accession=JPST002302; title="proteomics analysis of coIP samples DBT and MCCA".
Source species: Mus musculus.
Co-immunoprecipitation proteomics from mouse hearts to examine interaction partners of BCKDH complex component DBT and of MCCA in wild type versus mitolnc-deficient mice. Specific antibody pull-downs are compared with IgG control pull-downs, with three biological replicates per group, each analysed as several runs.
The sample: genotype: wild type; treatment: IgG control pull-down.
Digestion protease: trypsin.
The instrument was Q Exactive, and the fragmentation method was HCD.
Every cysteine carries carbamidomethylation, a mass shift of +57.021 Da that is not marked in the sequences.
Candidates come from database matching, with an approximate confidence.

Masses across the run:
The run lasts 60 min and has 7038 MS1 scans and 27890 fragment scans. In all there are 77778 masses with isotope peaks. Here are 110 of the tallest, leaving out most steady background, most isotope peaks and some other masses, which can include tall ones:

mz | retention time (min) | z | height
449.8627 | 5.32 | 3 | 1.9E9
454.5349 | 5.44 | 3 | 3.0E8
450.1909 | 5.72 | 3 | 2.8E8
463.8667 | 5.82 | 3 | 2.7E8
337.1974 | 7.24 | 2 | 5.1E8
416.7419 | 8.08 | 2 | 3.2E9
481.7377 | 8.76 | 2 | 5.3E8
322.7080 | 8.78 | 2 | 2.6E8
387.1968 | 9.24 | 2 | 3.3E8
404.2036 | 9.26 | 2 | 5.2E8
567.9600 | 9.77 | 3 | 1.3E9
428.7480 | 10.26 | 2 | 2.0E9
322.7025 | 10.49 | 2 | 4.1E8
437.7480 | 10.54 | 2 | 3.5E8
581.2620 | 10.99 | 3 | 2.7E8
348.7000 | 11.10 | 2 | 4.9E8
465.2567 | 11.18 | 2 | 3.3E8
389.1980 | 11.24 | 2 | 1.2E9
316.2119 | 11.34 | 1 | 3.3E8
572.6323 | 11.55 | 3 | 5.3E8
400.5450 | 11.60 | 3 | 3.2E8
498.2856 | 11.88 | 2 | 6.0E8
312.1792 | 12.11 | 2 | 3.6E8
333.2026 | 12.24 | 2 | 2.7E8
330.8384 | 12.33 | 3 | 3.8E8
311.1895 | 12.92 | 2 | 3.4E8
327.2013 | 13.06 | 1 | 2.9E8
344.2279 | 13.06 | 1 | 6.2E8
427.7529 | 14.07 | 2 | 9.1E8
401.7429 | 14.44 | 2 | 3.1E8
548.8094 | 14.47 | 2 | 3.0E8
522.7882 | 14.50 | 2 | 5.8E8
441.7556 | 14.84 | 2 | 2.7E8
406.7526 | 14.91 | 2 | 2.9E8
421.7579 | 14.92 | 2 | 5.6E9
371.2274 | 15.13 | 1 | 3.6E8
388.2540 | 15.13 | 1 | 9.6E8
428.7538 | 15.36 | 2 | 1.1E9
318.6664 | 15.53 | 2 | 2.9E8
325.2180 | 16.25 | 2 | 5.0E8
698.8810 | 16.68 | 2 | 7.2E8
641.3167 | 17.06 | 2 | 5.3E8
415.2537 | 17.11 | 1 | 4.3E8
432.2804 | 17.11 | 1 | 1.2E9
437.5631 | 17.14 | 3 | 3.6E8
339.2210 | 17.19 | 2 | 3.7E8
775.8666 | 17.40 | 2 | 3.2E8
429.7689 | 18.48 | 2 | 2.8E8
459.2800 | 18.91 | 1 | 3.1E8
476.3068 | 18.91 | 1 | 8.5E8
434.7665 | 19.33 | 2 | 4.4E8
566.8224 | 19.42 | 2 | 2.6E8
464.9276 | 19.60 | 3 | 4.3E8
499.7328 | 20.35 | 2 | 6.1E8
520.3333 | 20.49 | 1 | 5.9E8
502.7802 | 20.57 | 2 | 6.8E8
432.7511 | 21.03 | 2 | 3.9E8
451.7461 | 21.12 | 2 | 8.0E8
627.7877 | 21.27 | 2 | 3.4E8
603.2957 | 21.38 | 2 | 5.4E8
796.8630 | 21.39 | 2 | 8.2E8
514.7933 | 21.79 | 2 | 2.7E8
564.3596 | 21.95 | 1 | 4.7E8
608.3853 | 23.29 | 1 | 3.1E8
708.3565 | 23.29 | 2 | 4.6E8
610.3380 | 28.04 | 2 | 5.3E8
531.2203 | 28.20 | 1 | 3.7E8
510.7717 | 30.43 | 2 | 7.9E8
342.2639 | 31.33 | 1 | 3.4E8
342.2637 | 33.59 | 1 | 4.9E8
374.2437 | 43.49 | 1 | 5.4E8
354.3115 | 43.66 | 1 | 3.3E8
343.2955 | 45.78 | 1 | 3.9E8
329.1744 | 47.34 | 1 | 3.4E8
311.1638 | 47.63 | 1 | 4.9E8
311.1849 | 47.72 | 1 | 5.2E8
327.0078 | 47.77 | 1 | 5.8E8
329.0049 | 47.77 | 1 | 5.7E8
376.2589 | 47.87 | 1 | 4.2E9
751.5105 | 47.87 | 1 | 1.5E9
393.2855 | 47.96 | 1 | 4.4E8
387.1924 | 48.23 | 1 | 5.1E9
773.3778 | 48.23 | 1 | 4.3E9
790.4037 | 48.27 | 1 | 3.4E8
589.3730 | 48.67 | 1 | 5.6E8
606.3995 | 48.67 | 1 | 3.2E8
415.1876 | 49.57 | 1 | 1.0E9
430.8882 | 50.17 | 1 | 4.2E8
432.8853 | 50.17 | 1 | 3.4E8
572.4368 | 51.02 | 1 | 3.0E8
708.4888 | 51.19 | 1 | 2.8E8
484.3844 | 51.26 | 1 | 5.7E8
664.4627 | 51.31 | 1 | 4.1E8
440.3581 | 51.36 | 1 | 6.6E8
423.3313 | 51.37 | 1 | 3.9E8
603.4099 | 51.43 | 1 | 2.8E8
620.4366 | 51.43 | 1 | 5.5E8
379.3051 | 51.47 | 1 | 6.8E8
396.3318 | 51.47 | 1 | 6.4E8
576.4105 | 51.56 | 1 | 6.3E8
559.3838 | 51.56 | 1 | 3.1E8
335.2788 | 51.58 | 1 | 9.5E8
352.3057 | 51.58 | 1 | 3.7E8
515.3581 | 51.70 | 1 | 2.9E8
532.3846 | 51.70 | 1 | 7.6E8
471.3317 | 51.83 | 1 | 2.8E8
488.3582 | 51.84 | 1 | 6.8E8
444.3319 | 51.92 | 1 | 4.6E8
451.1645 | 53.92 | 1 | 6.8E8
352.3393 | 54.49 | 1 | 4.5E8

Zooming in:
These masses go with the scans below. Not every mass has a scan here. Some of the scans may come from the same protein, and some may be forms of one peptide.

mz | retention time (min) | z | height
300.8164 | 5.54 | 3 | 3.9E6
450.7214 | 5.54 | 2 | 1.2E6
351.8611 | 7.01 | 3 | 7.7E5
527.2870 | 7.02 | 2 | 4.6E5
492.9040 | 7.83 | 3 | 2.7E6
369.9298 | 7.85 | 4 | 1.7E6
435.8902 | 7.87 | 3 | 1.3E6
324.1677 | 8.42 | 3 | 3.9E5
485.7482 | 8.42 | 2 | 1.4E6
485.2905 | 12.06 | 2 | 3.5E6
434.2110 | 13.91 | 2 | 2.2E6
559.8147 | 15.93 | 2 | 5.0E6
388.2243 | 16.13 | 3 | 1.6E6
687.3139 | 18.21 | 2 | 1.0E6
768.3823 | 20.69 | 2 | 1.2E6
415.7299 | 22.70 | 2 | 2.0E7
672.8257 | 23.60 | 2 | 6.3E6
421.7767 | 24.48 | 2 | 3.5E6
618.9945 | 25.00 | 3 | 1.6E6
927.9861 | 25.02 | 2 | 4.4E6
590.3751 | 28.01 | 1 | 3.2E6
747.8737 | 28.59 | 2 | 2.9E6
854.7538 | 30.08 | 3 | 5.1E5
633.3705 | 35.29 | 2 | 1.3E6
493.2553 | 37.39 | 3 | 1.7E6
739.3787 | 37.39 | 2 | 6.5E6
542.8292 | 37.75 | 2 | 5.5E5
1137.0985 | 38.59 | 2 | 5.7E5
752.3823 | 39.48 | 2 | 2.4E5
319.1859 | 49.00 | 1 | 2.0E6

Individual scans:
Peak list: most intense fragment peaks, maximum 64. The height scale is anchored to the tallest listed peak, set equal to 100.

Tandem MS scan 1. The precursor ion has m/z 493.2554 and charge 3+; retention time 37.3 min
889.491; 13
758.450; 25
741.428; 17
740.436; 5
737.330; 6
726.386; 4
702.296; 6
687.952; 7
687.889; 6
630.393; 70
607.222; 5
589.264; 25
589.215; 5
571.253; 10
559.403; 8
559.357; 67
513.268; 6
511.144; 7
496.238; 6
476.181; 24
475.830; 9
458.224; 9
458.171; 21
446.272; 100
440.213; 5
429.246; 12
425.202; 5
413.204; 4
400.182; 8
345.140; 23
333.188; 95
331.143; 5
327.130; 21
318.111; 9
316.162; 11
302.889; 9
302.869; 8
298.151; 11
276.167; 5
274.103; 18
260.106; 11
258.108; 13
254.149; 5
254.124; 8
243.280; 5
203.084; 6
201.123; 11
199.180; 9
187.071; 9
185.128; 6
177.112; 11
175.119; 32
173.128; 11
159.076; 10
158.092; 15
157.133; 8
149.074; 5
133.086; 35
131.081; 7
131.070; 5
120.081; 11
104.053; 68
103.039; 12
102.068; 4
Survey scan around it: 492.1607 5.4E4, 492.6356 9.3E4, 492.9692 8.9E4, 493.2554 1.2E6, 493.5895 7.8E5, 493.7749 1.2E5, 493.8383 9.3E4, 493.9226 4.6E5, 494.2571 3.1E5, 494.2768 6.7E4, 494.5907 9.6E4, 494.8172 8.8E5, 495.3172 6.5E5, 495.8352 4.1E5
Annotation:
y1	175.119
y2	276.167
y3	333.188
y4	446.272
y5	559.357
y6	630.393
y7	758.450
y8	889.491
b2	201.123
b5	458.224
b6	589.264
y1-NH3	158.092
y3-NH3	316.162
y4-NH3	429.246
y7-H2O	740.436
y7-NH3	741.428
b3-H2O	254.149
b5-H2O	440.213
b6-H2O	571.253
b7-H2O	702.296
a2	173.128
internal SA-CO	131.081
internal AL-CO	157.133
internal SA	159.076
internal AL	185.128
internal AD	187.071
internal AM	203.084
internal ADA	258.108
internal MQ	260.106
internal SAD	274.103
internal DAM	318.111
internal MQA	331.143
internal SADA	345.140
immonium M	104.053
Matches:
* ISADAMMQALLGTR: confident
From: Troponin I, cardiac muscle (Tnni3, P48787)

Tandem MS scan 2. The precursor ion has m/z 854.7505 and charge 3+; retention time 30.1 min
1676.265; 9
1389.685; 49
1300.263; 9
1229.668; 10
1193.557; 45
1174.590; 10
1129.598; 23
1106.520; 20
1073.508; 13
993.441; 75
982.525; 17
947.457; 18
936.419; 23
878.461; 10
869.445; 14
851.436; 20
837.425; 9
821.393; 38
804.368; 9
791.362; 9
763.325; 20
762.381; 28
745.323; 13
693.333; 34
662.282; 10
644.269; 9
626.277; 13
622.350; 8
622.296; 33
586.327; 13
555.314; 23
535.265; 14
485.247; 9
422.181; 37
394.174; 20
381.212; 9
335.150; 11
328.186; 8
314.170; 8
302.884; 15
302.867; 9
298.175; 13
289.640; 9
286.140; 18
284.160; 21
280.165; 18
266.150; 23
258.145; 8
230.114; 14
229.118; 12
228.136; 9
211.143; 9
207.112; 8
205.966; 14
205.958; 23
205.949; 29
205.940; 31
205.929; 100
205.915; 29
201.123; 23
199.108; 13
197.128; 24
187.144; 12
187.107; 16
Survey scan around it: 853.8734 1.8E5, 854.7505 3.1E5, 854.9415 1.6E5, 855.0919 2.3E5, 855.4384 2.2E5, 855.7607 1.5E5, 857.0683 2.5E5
Annotation:
y2	335.150
y3	422.181
y4	535.265
y5	622.296
y6	693.333
y7	821.393
y8	936.419
y9	993.441
y10	1106.520
y11	1193.557
y13	1389.685
b3	286.140
b6	662.282
b7	763.325
y7-NH3	804.368
b6-H2O	644.269
b7-H2O	745.323
a3	258.145
internal PVS-H2O	266.150
internal PLS-H2O	280.165
internal PVS	284.160
internal PLS	298.175
Matches:
* DAVM(+15.99)TQTPLSLPVSLGDQASISCR: fairly confident
From: Immunoglobulin kappa chain variable 1-122 (Igkv1-122, A0A140T8M9)

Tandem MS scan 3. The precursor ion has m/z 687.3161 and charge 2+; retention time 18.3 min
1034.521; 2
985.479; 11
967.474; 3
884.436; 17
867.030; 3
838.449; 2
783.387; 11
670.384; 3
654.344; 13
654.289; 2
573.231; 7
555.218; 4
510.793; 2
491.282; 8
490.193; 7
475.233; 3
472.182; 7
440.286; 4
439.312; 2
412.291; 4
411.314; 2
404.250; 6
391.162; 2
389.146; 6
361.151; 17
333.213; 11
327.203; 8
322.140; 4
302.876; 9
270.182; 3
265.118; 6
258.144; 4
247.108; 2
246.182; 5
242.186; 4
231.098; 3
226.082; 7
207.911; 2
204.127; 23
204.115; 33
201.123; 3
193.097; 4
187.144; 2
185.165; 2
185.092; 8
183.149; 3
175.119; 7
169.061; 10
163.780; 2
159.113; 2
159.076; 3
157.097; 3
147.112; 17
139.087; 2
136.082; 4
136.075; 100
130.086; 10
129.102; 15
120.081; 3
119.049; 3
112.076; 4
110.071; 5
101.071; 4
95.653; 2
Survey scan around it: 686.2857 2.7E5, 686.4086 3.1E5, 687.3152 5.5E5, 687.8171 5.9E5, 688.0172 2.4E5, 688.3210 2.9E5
Annotation:
y1	147.112
y2	246.182
y3	333.213
y4	404.250
y5	491.282
y6	654.344
y7	783.387
y8	884.436
y9	985.479
b2	169.061
b3	226.082
b4	389.146
b5	490.193
y1-H2O	129.102
y1-NH3	130.086
y9-H2O	967.474
b5-H2O	472.182
b6-H2O	573.231
a4	361.151
internal SA	159.076
internal TE	231.098
internal YT-H2O	247.108
internal ASV	258.144
internal YT	265.118
internal GYT	322.140
immonium Y	136.075
Matches:
* AN(-17.03)GYTTEYSASVK: leaning
From: Igh protein (Igh, I6L985), if the peptide is right

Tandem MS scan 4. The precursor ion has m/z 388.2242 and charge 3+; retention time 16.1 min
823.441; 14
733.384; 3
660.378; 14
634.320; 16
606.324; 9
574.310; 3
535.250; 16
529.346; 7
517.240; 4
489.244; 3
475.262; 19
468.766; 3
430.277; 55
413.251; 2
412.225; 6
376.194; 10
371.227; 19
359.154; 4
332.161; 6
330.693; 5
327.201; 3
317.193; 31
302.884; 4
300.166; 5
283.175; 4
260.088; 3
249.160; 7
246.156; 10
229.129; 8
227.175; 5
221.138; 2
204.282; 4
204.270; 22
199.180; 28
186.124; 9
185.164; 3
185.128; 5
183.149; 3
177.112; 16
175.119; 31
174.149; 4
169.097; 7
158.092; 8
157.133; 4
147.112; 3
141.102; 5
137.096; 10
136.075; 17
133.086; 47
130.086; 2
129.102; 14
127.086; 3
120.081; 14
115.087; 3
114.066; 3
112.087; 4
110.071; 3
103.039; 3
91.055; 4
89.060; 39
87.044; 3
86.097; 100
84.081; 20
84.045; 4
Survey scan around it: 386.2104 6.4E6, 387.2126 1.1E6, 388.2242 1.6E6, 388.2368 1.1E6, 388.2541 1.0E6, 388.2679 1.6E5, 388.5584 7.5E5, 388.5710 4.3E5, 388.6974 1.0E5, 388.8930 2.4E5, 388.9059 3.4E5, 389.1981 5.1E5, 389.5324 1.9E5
Annotation:
y1	175.119
y2	246.156
y3	317.193
y4	430.277
y5	529.346
b5	535.250
b6	634.320
b7	733.384
y1-NH3	158.092
y2-NH3	229.129
y3-NH3	300.166
y4-NH3	413.251
b5-H2O	517.240
a6	606.324
internal LA-CO	157.133
internal LA	185.128
internal SGD	260.088
internal SGDV	359.154
immonium K-NH3	84.081
immonium L/I	86.097
immonium R-NH3	112.087
immonium F	120.081
Matches:
* KFSGDVVLAAR: confident
From: Carbonyl reductase [NADPH] 1 (Cbr1, P48758)

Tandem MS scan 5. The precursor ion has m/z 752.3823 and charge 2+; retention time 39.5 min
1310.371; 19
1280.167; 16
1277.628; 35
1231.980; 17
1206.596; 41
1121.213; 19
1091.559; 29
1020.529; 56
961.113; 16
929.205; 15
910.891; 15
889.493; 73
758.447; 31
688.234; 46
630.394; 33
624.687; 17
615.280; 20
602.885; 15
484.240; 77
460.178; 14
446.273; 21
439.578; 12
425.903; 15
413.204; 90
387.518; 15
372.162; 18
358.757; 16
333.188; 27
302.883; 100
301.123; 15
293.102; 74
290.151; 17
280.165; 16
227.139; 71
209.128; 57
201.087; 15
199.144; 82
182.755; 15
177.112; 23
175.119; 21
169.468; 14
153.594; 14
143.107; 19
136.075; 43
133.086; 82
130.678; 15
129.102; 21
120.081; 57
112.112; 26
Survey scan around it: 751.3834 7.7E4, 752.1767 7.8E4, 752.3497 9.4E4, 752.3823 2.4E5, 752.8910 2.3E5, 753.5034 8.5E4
Relative to scan 1, the neutral mass is about 26.01 Da heavier. Recurring here: scan 1's y1, y3, y4, y6, y7 and y8. Shifted by that mass: scan 1's b5 to 484.240, b6 to 615.280.
Annotation:
y1	175.119
y3	333.188
y4	446.273
y6	630.394
y7	758.447
y8	889.493
y9	1020.529
y10	1091.559
y11	1206.596
y12	1277.628
b2	227.139
b4	413.204
b5	484.240
b6	615.280
b2-H2O	209.128
b3-H2O	280.165
a1	112.112
a2	199.144
Matches:
* (+26.02)-ISADAMMQALLGTR: fairly confident
From: Troponin I, cardiac muscle (Tnni3, P48787)

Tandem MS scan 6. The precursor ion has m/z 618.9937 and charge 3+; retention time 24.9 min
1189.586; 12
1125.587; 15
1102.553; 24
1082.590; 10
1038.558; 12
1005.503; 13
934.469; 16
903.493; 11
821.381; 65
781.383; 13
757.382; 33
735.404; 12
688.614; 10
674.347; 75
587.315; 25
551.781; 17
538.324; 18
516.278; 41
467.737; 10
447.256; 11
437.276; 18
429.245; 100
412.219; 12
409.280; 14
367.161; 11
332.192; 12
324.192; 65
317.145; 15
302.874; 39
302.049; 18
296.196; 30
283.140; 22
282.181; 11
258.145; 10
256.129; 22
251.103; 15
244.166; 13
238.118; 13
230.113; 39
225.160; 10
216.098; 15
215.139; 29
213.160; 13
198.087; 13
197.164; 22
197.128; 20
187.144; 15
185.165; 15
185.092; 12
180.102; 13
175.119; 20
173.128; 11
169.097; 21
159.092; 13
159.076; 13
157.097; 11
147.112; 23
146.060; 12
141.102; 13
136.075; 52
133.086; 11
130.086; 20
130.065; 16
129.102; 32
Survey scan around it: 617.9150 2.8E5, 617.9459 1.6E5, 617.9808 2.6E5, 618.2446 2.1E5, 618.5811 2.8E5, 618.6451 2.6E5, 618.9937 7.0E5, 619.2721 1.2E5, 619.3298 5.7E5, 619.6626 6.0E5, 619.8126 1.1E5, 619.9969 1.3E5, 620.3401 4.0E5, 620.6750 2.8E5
Annotation:
y1	147.112
y3	332.192
y4	429.245
y5	516.278
y6	587.315
y7	674.347
y8	821.381
y9	934.469
y9^2	467.737
y10	1005.503
y11	1102.553
y11^2	551.781
y12	1189.586
b3	324.192
b4	437.276
b5	538.324
y1-H2O	129.102
y1-NH3	130.086
y2-NH3	258.145
y4-NH3	412.219
y11-CH4SO	1038.558
y12-CH4SO	1125.587
y15-H2O^2	757.382
b7-H2O	735.404
b9-H2O	903.493
a2	197.128
a3	296.196
a4	409.280
internal PA-CO	141.102
internal SP-CO	157.097
internal SA	159.076
internal PA	169.097
internal SP	185.092
internal IV-CO	185.165
internal LT-CO	187.144
internal QS-H2O	198.087
internal IV	213.160
internal LT	215.139
internal QS	216.098
internal TQ	230.113
internal SPA-H2O	238.118
internal SPA	256.129
internal PAI	282.181
internal PGQ	283.140
internal TQS	317.145
Matches:
* (-17.03)-QIVLTQSPAIM(+15.99)SASPGQK: confident
From: Ig kappa chain V-VI region NQ2-17.4.1 (P04940)

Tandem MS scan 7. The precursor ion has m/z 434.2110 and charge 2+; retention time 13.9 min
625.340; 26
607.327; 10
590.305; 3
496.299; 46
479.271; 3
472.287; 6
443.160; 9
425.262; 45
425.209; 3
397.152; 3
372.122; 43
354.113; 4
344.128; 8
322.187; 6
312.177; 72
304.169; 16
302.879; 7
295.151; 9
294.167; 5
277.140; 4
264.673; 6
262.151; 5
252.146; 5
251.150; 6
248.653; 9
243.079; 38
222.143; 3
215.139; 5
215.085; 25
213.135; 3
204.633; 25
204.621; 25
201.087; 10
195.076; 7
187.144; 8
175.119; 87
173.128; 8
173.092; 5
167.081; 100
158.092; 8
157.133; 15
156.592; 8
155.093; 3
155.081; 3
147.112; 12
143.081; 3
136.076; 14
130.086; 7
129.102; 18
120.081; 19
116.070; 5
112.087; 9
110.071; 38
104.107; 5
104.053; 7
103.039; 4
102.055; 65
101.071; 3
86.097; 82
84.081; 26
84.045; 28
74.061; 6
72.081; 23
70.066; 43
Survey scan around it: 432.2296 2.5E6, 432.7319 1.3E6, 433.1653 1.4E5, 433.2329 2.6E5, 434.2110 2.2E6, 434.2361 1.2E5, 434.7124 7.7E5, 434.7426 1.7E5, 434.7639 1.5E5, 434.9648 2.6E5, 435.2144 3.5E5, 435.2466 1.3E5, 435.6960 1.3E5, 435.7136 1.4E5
Annotation:
y1	175.119
y2	312.177
y3	425.262
y4	496.299
y4^2	248.653
y5	625.340
b2	243.079
b3	372.122
b4	443.160
y1-NH3	158.092
y2-H2O	294.167
y2-NH3	295.151
y4-NH3	479.271
y5-H2O	607.327
y5-H2O^2	304.169
b3-H2O	354.113
a1	84.045
a2	215.085
a3	344.128
precursor-H2O^2	425.209
internal EA-CO	173.092
internal EA	201.087
internal LH	251.150
internal ALH	322.187
immonium L/I	86.097
immonium Q	101.071
immonium E	102.055
immonium M	104.053
immonium H	110.071
immonium R-NH3	112.087
Matches:
* (-17.03)-QMEALHR: confident
From: Small ribosomal subunit protein uS2m (Mrps2, Q924T2)

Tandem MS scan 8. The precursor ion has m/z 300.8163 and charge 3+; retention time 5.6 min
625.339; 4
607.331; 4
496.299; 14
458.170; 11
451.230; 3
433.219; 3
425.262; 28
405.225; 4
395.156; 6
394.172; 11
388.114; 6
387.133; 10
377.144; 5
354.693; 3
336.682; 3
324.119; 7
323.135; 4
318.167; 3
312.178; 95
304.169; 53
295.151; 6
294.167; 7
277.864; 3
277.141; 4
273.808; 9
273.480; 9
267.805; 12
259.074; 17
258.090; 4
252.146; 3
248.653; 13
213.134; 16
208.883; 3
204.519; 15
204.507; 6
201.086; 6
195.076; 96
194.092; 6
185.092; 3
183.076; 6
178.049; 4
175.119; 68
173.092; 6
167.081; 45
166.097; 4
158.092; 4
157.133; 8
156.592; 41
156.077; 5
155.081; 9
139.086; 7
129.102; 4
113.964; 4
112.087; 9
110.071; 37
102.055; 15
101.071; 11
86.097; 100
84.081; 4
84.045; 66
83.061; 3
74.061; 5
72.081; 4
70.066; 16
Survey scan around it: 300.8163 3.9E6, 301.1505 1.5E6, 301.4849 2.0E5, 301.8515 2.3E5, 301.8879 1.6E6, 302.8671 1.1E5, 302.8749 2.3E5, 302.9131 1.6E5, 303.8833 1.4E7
Compared with scan 7, this peptide measures about 33.02 Da heavier. Shared peaks include that scan's y1, y2, y3, y4, y4^2 and y5.
Annotation:
y1	175.119
y2	312.178
y2^2	156.592
y3	425.262
y3^2	213.134
y4	496.299
y4^2	248.653
y5	625.339
y1-NH3	158.092
y2-H2O	294.167
y2-NH3	295.151
y5-H2O	607.331
y5-H2O^2	304.169
b2-H2O	258.090
b2-NH3	259.074
b3-H2O	387.133
b3-NH3	388.114
b4-H2O	458.170
a1	101.071
a3	377.144
internal EA-CO	173.092
internal EA-H2O	183.076
internal EA	201.086
internal EALH	451.230
immonium E-H2O	84.045
immonium L/I	86.097
immonium E	102.055
immonium H	110.071
immonium R-NH3	112.087
Matches:
* QM(+15.99)EALHR: confident
From: Small ribosomal subunit protein uS2m (Mrps2, Q924T2)

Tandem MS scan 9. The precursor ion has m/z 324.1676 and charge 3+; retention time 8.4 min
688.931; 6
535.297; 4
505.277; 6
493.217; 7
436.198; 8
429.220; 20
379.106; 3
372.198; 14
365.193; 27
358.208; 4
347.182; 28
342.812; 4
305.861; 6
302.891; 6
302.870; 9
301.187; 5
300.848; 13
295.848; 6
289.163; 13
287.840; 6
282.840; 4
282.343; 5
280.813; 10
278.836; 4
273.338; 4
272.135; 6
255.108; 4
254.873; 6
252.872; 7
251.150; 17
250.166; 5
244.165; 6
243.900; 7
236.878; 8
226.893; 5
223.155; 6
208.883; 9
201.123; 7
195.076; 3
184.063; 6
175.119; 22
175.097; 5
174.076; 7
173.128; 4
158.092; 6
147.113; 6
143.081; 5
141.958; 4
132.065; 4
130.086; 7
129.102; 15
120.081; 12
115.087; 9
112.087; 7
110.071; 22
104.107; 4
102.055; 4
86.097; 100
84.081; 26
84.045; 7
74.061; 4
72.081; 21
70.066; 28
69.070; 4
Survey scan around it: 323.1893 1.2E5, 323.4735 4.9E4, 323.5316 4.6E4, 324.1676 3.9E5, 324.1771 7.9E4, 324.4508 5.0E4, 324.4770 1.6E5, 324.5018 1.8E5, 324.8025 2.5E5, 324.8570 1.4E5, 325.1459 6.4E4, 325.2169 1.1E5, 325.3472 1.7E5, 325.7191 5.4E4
Annotation:
y1	175.119
y2	289.163
y3	436.198
y4	493.217
b2	251.150
b3	365.193
b5	535.297
y1-NH3	158.092
y2-NH3	272.135
y3-CH4SO	372.198
y4-CH4SO	429.220
b3-H2O	347.182
a2	223.155
immonium L/I	86.097
immonium H	110.071
immonium R-NH3	112.087
Matches:
* HLNLGM(+15.99)NR: confident
From: Ras suppressor protein 1 (Rsu1, Q01730)

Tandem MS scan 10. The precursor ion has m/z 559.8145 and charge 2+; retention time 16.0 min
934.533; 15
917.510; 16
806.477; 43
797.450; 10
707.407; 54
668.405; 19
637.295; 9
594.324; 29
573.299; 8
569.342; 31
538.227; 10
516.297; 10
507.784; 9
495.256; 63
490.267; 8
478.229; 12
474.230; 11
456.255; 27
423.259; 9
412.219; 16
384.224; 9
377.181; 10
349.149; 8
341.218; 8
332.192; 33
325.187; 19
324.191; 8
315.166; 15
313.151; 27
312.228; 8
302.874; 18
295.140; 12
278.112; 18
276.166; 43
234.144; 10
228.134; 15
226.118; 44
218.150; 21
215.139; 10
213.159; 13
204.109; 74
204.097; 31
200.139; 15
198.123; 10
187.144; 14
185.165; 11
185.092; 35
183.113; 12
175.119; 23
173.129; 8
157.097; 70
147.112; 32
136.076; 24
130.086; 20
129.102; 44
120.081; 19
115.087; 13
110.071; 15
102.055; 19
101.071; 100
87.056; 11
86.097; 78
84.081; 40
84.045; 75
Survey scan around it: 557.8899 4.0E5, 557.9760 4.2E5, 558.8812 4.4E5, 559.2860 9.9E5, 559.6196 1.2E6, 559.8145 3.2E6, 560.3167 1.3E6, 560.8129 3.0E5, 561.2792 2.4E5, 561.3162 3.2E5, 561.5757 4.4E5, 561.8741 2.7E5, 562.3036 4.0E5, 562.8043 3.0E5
Annotation:
y1	147.112
y2	218.150
y3	332.192
y4	495.256
y5	594.324
y6	707.407
y7	806.477
y8	934.533
y9^2	516.297
b2	185.092
b3	313.151
b4	412.219
y1-H2O	129.102
y1-NH3	130.086
y2-H2O	200.139
y3-NH3	315.166
y4-NH3	478.229
y8-NH3	917.510
y9-NH3^2	507.784
b3-H2O	295.140
a2	157.097
a4	384.224
internal VL-CO	185.165
internal PQ-CO	198.123
internal VL	213.159
internal PQ	226.118
internal QV	228.134
internal YN	278.112
internal VLV	312.228
internal PQV	325.187
internal QVL	341.218
internal YNA	349.149
internal VYN	377.181
internal LVYN	490.267
immonium Q-NH3	84.045
immonium K-NH3	84.081
immonium L/I	86.097
immonium N	87.056
immonium Q	101.071
immonium Y	136.076
Matches:
* SPQVLVYNAK: leaning

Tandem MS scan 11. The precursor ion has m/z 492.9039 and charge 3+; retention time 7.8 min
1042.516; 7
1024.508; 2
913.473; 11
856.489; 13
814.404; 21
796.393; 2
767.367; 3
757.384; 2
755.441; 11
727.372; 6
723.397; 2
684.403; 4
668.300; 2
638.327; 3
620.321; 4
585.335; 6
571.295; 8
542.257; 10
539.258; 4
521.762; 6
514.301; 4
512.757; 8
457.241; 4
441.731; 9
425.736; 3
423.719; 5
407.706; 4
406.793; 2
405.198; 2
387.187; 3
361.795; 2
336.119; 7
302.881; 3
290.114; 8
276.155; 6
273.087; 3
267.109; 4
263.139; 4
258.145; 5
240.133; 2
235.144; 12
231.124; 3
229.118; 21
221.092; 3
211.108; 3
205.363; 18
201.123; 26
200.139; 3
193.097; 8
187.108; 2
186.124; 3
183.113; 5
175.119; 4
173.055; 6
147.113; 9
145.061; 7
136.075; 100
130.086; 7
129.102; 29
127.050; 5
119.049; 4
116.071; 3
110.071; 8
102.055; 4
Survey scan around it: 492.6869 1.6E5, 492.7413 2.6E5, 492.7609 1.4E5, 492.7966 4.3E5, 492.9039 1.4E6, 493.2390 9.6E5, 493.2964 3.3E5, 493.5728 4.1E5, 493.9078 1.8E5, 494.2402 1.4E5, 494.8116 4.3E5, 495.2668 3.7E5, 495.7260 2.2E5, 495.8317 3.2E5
Annotation:
y1	147.113
y2	276.155
y3	405.198
y4	542.257
y6	727.372
y7	814.404
y7^2	407.706
y8	913.473
y8^2	457.241
y9	1042.516
y9^2	521.762
y10^2	571.295
b2	173.055
b3	336.119
y1-H2O	129.102
y1-NH3	130.086
y2-H2O	258.145
y3-H2O	387.187
y7-H2O	796.393
y9-H2O	1024.508
y9-H2O^2	512.757
a2	145.061
internal GK	186.124
internal VS	187.108
internal GY-CO	193.097
internal VE-CO	201.123
internal VE-H2O	211.108
internal GY	221.092
internal VE	229.118
internal YV-CO	235.144
internal YV	263.139
internal HE	267.109
immonium E	102.055
immonium H	110.071
immonium Y	136.075
Matches:
* DGYVEVSGKHEEK: confident
From: Heat shock protein beta-8 (Hspb8, Q9JK92)

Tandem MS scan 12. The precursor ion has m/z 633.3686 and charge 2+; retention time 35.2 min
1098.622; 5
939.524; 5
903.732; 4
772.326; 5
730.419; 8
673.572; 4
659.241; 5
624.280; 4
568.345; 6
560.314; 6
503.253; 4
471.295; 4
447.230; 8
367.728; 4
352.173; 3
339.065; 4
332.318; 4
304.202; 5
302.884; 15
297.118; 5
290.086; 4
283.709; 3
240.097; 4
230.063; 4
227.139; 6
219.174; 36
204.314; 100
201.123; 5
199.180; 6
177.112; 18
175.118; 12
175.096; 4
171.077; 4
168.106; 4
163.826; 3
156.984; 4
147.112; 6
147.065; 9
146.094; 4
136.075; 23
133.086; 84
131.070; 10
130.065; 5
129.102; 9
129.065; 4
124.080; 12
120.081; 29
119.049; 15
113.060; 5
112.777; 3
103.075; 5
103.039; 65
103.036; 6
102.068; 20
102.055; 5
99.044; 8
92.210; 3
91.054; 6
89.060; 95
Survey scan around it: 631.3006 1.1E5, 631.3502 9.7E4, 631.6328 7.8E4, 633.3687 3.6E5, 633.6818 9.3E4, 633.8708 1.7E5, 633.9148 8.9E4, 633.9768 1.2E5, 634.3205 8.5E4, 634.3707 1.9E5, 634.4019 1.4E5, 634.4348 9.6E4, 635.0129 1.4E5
Annotation: nothing assigned
Matches: not identified

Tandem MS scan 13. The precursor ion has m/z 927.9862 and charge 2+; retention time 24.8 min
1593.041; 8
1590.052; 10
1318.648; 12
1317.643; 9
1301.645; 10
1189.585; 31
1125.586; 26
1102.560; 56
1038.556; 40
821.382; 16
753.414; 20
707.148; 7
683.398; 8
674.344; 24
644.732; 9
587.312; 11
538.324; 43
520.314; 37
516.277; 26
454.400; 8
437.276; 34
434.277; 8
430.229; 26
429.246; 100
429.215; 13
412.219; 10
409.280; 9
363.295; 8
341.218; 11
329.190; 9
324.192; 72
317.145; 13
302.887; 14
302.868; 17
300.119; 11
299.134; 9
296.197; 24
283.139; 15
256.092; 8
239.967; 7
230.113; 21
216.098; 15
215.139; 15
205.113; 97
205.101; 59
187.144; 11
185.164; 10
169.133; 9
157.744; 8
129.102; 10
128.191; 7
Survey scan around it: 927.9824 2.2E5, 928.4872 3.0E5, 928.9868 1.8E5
Same neutral mass as scan 6, in a different charge state and at about the same time. Shared peaks include scan 6's b5, y4, y5, y6, y7, y8, y11 and y12.
Annotation:
y4	429.246
y5	516.277
y6	587.312
y7	674.344
y8	821.382
y11	1102.560
y12	1189.585
y13	1317.643
b3	324.192
b4	437.276
b5	538.324
b7	753.414
y1-H2O	129.102
y4-NH3	412.219
y11-CH4SO	1038.556
y12-CH4SO	1125.586
b5-H2O	520.314
a3	296.197
a4	409.280
internal LT-CO	187.144
internal LT	215.139
internal QS	216.098
internal TQ	230.113
internal PGQ	283.139
internal TQS-H2O	299.134
internal TQS	317.145
internal PAIM(+15.99)	429.215
internal LTQS	430.229
y13 M+1	1318.648
Matches:
* (-17.03)-QIVLTQSPAIM(+15.99)SASPGQK: confident
From: Ig kappa chain V-VI region NQ2-17.4.1 (P04940)

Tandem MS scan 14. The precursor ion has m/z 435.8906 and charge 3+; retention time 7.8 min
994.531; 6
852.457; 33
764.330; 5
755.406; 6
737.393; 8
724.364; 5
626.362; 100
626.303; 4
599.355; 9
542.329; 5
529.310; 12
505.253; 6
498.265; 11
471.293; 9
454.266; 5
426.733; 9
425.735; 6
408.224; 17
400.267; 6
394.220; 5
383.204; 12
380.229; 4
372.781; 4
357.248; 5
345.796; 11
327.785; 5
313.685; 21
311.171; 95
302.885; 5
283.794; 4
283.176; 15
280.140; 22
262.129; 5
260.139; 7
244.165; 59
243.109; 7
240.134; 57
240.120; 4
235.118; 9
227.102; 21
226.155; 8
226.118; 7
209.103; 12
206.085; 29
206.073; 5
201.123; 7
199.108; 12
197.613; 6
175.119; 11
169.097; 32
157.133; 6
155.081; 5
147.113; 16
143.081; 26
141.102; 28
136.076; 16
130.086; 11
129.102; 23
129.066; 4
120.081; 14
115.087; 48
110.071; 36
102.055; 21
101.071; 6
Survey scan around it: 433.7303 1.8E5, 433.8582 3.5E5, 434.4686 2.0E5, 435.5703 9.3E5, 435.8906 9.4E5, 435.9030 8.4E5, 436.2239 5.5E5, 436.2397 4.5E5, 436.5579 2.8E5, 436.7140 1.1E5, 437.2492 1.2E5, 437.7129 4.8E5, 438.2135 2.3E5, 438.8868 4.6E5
Annotation:
y1	147.113
y2	244.165
y3	357.248
y4	471.293
y5	542.329
y6	599.355
b2	143.081
b3	280.140
b5	505.253
b8	764.330
y1-H2O	129.102
y1-NH3	130.086
y2-H2O	226.155
y4-NH3	454.266
b3-H2O	262.129
a2	115.087
internal GAN	243.109
immonium Q	101.071
immonium H	110.071
Matches:
* AAHPQSDGANLPK: confident
From: Glycosylphosphatidylinositol-anchored high density lipoprotein-binding protein 1 (Gpihbp1, Q9D1N2)

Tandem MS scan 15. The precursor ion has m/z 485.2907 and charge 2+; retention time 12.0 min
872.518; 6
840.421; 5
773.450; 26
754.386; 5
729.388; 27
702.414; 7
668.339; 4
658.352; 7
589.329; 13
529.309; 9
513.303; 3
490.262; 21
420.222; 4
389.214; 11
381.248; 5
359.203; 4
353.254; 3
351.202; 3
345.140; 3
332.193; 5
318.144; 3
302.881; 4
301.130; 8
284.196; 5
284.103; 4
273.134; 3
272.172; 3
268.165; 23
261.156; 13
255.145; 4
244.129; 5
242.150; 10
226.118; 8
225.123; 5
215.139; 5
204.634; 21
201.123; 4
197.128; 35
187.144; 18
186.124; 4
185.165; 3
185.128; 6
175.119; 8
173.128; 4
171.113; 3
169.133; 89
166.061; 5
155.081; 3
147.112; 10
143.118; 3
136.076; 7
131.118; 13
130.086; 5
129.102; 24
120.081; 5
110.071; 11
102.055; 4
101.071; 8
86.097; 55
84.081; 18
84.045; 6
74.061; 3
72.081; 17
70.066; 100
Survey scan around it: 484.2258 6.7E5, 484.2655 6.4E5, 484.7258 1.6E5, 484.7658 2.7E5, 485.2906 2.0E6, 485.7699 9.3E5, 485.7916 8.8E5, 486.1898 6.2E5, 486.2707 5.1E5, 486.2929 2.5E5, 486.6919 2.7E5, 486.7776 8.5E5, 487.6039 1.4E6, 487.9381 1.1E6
Annotation:
y1	147.112
y2	261.156
y3	332.193
y4	389.214
y5	490.262
y6	589.329
y7	702.414
y8	773.450
y9	872.518
b2	197.128
b3	268.165
b4	381.248
y1-H2O	129.102
y1-NH3	130.086
y2-NH3	244.129
a2	169.133
a4	353.254
internal VA-CO	143.118
internal VA	171.113
internal VT-CO	173.128
internal AL	185.128
internal VT	201.123
internal VAL	284.196
immonium P	70.066
immonium V	72.081
immonium T	74.061
immonium K-NH3	84.081
immonium L/I	86.097
Matches:
* PVALVTGANK: confident
From: Carbonyl reductase [NADPH] 1 (Cbr1, P48758)

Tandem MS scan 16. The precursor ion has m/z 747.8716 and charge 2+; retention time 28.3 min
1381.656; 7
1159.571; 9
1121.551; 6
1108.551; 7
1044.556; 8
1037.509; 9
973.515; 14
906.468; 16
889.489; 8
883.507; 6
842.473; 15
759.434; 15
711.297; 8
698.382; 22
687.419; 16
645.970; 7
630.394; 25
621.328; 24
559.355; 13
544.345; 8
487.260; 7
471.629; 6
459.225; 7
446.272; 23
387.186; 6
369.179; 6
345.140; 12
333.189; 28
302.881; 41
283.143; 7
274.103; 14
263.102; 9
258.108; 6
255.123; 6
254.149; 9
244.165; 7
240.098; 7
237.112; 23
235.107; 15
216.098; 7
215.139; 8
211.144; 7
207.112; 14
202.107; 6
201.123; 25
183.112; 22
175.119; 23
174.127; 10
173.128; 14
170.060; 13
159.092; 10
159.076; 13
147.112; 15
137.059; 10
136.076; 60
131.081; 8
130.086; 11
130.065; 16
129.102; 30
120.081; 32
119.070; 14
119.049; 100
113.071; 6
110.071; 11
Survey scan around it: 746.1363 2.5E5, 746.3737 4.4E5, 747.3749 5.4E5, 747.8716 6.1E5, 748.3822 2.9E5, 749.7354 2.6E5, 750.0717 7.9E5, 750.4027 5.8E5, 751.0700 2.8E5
Relative to scan 1, the neutral mass is about 16.98 Da heavier. Recurring here: scan 1's b2, y1, y3, y4, y5 and y6. Shifted by that mass: that scan's y8 to 906.468.
Annotation:
y1	175.119
y3	333.189
y4	446.272
y5	559.355
y6	630.394
y7	759.434
y8	906.468
y9	1037.509
y10	1108.551
y13	1381.656
b2	201.123
b4	387.186
y8-CH4SO	842.473
y9-CH4SO	973.515
y10-CH4SO	1044.556
y11-CH4SO	1159.571
b2-H2O	183.112
b3-H2O	254.149
b4-H2O	369.179
a2	173.128
a3	244.165
internal ADA	258.108
internal SAD	274.103
internal SADA	345.140
Matches:
* ISADAMM(+15.99)Q(+0.98)ALLGTR: confident
From: Troponin I, cardiac muscle (Tnni3, P48787)

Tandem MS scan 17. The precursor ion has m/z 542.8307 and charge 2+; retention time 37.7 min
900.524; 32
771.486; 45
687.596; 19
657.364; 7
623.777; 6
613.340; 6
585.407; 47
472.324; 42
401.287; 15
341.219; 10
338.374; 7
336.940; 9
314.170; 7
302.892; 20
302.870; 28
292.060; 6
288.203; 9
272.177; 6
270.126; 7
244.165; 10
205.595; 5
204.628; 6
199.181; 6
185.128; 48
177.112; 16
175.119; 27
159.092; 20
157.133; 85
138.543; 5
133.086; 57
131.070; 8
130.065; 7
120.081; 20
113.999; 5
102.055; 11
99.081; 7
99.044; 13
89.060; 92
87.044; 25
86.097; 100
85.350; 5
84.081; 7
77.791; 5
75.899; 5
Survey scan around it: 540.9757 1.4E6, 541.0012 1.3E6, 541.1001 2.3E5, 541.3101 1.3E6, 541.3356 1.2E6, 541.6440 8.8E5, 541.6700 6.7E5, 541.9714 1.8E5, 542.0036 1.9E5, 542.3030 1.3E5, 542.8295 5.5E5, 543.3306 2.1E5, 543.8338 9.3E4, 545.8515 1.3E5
Annotation:
y1	175.119
y2	288.203
y3	401.287
y4	472.324
y5	585.407
y6	771.486
y7	900.524
b2	185.128
b3	314.170
b5	613.340
a2	157.133
immonium L/I	86.097
immonium E	102.055
immonium W	159.092
Matches:
* ALEWLALIR: confident
From: a variant or close relative of Igh protein (Igh, I6L985)

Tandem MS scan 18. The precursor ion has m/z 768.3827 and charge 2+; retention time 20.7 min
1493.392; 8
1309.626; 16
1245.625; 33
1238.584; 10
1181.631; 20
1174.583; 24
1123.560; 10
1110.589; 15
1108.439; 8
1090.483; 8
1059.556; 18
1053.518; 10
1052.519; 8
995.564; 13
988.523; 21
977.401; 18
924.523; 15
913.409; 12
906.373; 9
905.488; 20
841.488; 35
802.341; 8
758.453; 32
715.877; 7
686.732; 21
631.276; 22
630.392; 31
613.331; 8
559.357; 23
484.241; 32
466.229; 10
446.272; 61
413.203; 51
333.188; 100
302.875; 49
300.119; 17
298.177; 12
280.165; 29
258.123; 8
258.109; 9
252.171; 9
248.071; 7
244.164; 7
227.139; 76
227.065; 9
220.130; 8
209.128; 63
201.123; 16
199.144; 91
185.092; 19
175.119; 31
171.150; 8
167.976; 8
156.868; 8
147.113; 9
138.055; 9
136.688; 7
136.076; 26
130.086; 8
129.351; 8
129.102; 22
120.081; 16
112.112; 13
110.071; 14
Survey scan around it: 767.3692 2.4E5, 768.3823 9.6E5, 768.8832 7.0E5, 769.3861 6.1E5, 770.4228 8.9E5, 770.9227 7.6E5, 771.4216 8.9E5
Annotation: nothing assigned
Matches: unidentified

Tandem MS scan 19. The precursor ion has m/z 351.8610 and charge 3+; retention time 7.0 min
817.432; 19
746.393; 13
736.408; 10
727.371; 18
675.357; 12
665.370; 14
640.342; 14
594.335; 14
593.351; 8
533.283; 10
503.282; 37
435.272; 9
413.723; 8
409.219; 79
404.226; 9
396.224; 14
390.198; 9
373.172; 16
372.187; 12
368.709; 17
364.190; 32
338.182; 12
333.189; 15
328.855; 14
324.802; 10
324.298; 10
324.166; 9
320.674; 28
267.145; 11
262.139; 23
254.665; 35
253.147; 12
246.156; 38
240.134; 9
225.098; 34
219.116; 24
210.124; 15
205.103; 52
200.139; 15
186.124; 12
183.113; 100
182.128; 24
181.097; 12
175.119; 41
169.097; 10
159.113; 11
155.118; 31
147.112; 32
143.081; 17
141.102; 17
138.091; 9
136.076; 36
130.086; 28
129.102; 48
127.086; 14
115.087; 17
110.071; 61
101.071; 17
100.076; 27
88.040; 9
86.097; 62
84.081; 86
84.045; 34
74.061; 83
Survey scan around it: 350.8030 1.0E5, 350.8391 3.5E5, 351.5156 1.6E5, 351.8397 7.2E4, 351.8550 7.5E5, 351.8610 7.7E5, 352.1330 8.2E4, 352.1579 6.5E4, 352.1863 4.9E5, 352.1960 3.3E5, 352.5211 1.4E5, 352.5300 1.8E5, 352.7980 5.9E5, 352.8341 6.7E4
Annotation:
y1	147.112
y1^2	74.061
y2	262.139
y3	390.198
y4	503.282
y5	640.342
y5^2	320.674
y6	727.371
y6^2	364.190
y7^2	413.723
y1-H2O	129.102
y1-NH3	130.086
y3-H2O	372.187
y3-NH3	373.172
b2-H2O	210.124
b4-H2O	396.224
b5-H2O	533.283
b5-H2O^2	267.145
a1	101.071
a2	200.139
internal VSH	324.166
internal SHL	338.182
immonium Q-NH3	84.045
immonium K-NH3	84.081
immonium L/I	86.097
immonium D	88.040
immonium H	110.071
Matches:
* QVVSHLQDK: confident
From: Retinol dehydrogenase 7 (Rdh7, O88451) (or a close relative)

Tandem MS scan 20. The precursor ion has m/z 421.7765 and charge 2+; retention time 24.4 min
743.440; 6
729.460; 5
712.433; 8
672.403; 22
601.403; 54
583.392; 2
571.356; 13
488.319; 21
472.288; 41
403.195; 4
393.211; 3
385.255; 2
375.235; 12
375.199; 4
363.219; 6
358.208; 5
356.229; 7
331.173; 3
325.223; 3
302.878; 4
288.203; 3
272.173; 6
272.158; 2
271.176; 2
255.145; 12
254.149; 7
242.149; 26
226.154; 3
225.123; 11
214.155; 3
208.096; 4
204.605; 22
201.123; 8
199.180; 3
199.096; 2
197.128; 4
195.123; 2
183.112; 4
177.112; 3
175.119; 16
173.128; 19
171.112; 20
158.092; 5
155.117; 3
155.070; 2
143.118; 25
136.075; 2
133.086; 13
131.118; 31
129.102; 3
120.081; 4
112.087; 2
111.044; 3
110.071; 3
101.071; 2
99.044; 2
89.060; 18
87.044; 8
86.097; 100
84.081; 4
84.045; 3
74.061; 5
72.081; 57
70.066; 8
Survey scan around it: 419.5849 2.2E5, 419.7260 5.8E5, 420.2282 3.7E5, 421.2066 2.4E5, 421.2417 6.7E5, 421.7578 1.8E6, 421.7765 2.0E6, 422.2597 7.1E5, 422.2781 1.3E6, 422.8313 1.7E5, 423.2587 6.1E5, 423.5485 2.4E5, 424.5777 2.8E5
Annotation:
y1	175.119
y2	288.203
y3	375.235
y4	488.319
y5	601.403
y6	729.460
b2	242.149
y1-NH3	158.092
y2-NH3	271.176
y3-NH3	358.208
y5-H2O	583.392
y6-NH3	712.433
y6-H2O^2	356.229
b2-NH3	225.123
a2	214.155
immonium Q-NH3	84.045
immonium L/I	86.097
immonium Q	101.071
immonium R-NH3	112.087
Matches:
* LQILSLR: fairly confident
* LQIISLR: doubtful
These differ only by I and L, which have the same mass.
From: Ras suppressor protein 1 (Rsu1, Q01730) (or a close relative)
Another precursor seems to contribute: VATVSLPR, 2+, precursor 421.76. Ions: b2 171.112, b3 272.158, y2 272.173, y3 385.255, y4 472.288, y5 571.356, y6 672.403, y7 743.440

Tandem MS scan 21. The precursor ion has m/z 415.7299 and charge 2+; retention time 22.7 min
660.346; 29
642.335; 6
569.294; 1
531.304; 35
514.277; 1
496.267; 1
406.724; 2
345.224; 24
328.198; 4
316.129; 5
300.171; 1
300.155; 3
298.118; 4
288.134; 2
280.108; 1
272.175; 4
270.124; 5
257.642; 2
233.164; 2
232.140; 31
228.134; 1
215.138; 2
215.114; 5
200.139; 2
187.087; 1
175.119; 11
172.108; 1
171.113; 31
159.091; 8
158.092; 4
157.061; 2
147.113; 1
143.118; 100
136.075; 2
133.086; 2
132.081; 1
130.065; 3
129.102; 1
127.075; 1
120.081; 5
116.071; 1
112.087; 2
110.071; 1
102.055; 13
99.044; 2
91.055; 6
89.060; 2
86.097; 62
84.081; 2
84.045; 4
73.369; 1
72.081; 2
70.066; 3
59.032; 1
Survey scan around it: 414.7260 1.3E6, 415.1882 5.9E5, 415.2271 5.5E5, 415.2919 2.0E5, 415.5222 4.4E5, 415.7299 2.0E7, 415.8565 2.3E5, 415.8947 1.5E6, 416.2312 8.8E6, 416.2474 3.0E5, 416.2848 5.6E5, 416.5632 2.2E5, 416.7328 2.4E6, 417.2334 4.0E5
Annotation:
y1	175.119
y2	232.140
y3	345.224
y4	531.304
y5	660.346
b2	171.113
b3	300.155
y1-NH3	158.092
y2-NH3	215.114
y3-NH3	328.198
y4-NH3	514.277
y4-NH3^2	257.642
y5-H2O	642.335
a2	143.118
precursor-H2O^2	406.724
internal WI-CO	272.175
internal EW-CO	288.134
internal EW-H2O	298.118
internal WI	300.171
internal EW	316.129
immonium E-H2O	84.045
immonium L/I	86.097
immonium E	102.055
immonium R-NH3	112.087
immonium W	159.091
Matches:
* GLEWIGR: leaning
From: Ighg protein (Ighg, Q8R3H6) (or a close relative), if the peptide is right

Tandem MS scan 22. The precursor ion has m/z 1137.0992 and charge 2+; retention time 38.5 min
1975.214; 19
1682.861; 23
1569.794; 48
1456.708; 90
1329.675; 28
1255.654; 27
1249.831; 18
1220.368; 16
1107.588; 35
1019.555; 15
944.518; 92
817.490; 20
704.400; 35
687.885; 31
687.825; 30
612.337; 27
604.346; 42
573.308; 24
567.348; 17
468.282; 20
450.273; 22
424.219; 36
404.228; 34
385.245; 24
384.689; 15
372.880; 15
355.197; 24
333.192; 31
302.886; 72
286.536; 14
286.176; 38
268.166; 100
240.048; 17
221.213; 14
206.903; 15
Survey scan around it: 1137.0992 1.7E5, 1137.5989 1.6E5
Annotation: nothing assigned
Matches: no reliable match

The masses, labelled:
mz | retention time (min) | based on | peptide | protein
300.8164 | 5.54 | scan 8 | QM(+15.99)EALHR | Mrps2
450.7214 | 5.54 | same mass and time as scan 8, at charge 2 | QM(+15.99)EALHR | Mrps2
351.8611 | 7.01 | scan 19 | QVVSHLQDK | Rdh7 (or a close relative)
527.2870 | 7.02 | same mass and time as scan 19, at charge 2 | QVVSHLQDK | Rdh7 (or a close relative)
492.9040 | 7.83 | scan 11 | DGYVEVSGKHEEK | Hspb8
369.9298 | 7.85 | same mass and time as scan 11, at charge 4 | DGYVEVSGKHEEK | Hspb8
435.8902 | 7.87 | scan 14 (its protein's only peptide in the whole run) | AAHPQSDGANLPK | Gpihbp1 (rests on one peptide)
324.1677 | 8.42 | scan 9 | HLNLGM(+15.99)NR | Rsu1
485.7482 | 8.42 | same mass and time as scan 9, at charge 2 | HLNLGM(+15.99)NR | Rsu1
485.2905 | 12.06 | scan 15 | PVALVTGANK | Cbr1
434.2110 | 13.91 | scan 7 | (-17.03)-QMEALHR | Mrps2
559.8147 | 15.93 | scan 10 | SPQVLVYNAK (uncertain) | -
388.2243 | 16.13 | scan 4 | KFSGDVVLAAR | Cbr1
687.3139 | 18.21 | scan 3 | AN(-17.03)GYTTEYSASVK (uncertain) | Igh, if the peptide is right
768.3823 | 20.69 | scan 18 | unassigned | -
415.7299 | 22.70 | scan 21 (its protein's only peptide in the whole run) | GLEWIGR (uncertain) | Ighg (or a close relative), if the peptide is right (rests on one peptide)
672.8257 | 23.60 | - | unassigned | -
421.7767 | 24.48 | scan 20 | LQILSLR | Rsu1 (or a close relative)
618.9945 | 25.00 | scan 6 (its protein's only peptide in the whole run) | (-17.03)-QIVLTQSPAIM(+15.99)SASPGQK | Ig kappa chain V-VI region NQ2-17.4.1 (P04940) (rests on one peptide)
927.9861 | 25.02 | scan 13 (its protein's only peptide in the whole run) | (-17.03)-QIVLTQSPAIM(+15.99)SASPGQK | Ig kappa chain V-VI region NQ2-17.4.1 (P04940) (rests on one peptide)
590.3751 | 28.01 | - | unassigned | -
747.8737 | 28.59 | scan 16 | ISADAMM(+15.99)Q(+0.98)ALLGTR | Tnni3
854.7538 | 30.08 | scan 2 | DAVM(+15.99)TQTPLSLPVSLGDQASISCR | Igkv1-122
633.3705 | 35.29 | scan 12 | unassigned | -
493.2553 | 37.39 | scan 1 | ISADAMMQALLGTR | Tnni3
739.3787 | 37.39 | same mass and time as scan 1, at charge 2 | ISADAMMQALLGTR | Tnni3
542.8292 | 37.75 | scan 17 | ALEWLALIR | a variant or close relative of Igh
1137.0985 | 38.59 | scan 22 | unassigned | -
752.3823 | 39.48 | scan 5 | (+26.02)-ISADAMMQALLGTR | Tnni3
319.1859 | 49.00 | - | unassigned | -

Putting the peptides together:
- Scans 4 and 15: 2 peptides of Carbonyl reductase [NADPH] 1 (Cbr1, P48758). These scans cover residues 6-15 and 28-38 of its 277 residues.
- Scans 9 and 20: 2 peptides of Ras suppressor protein 1 (Rsu1, Q01730). These scans cover residues 90-97 and 159-165 of its 277 residues. 1 of the peptides could also come from a close relative.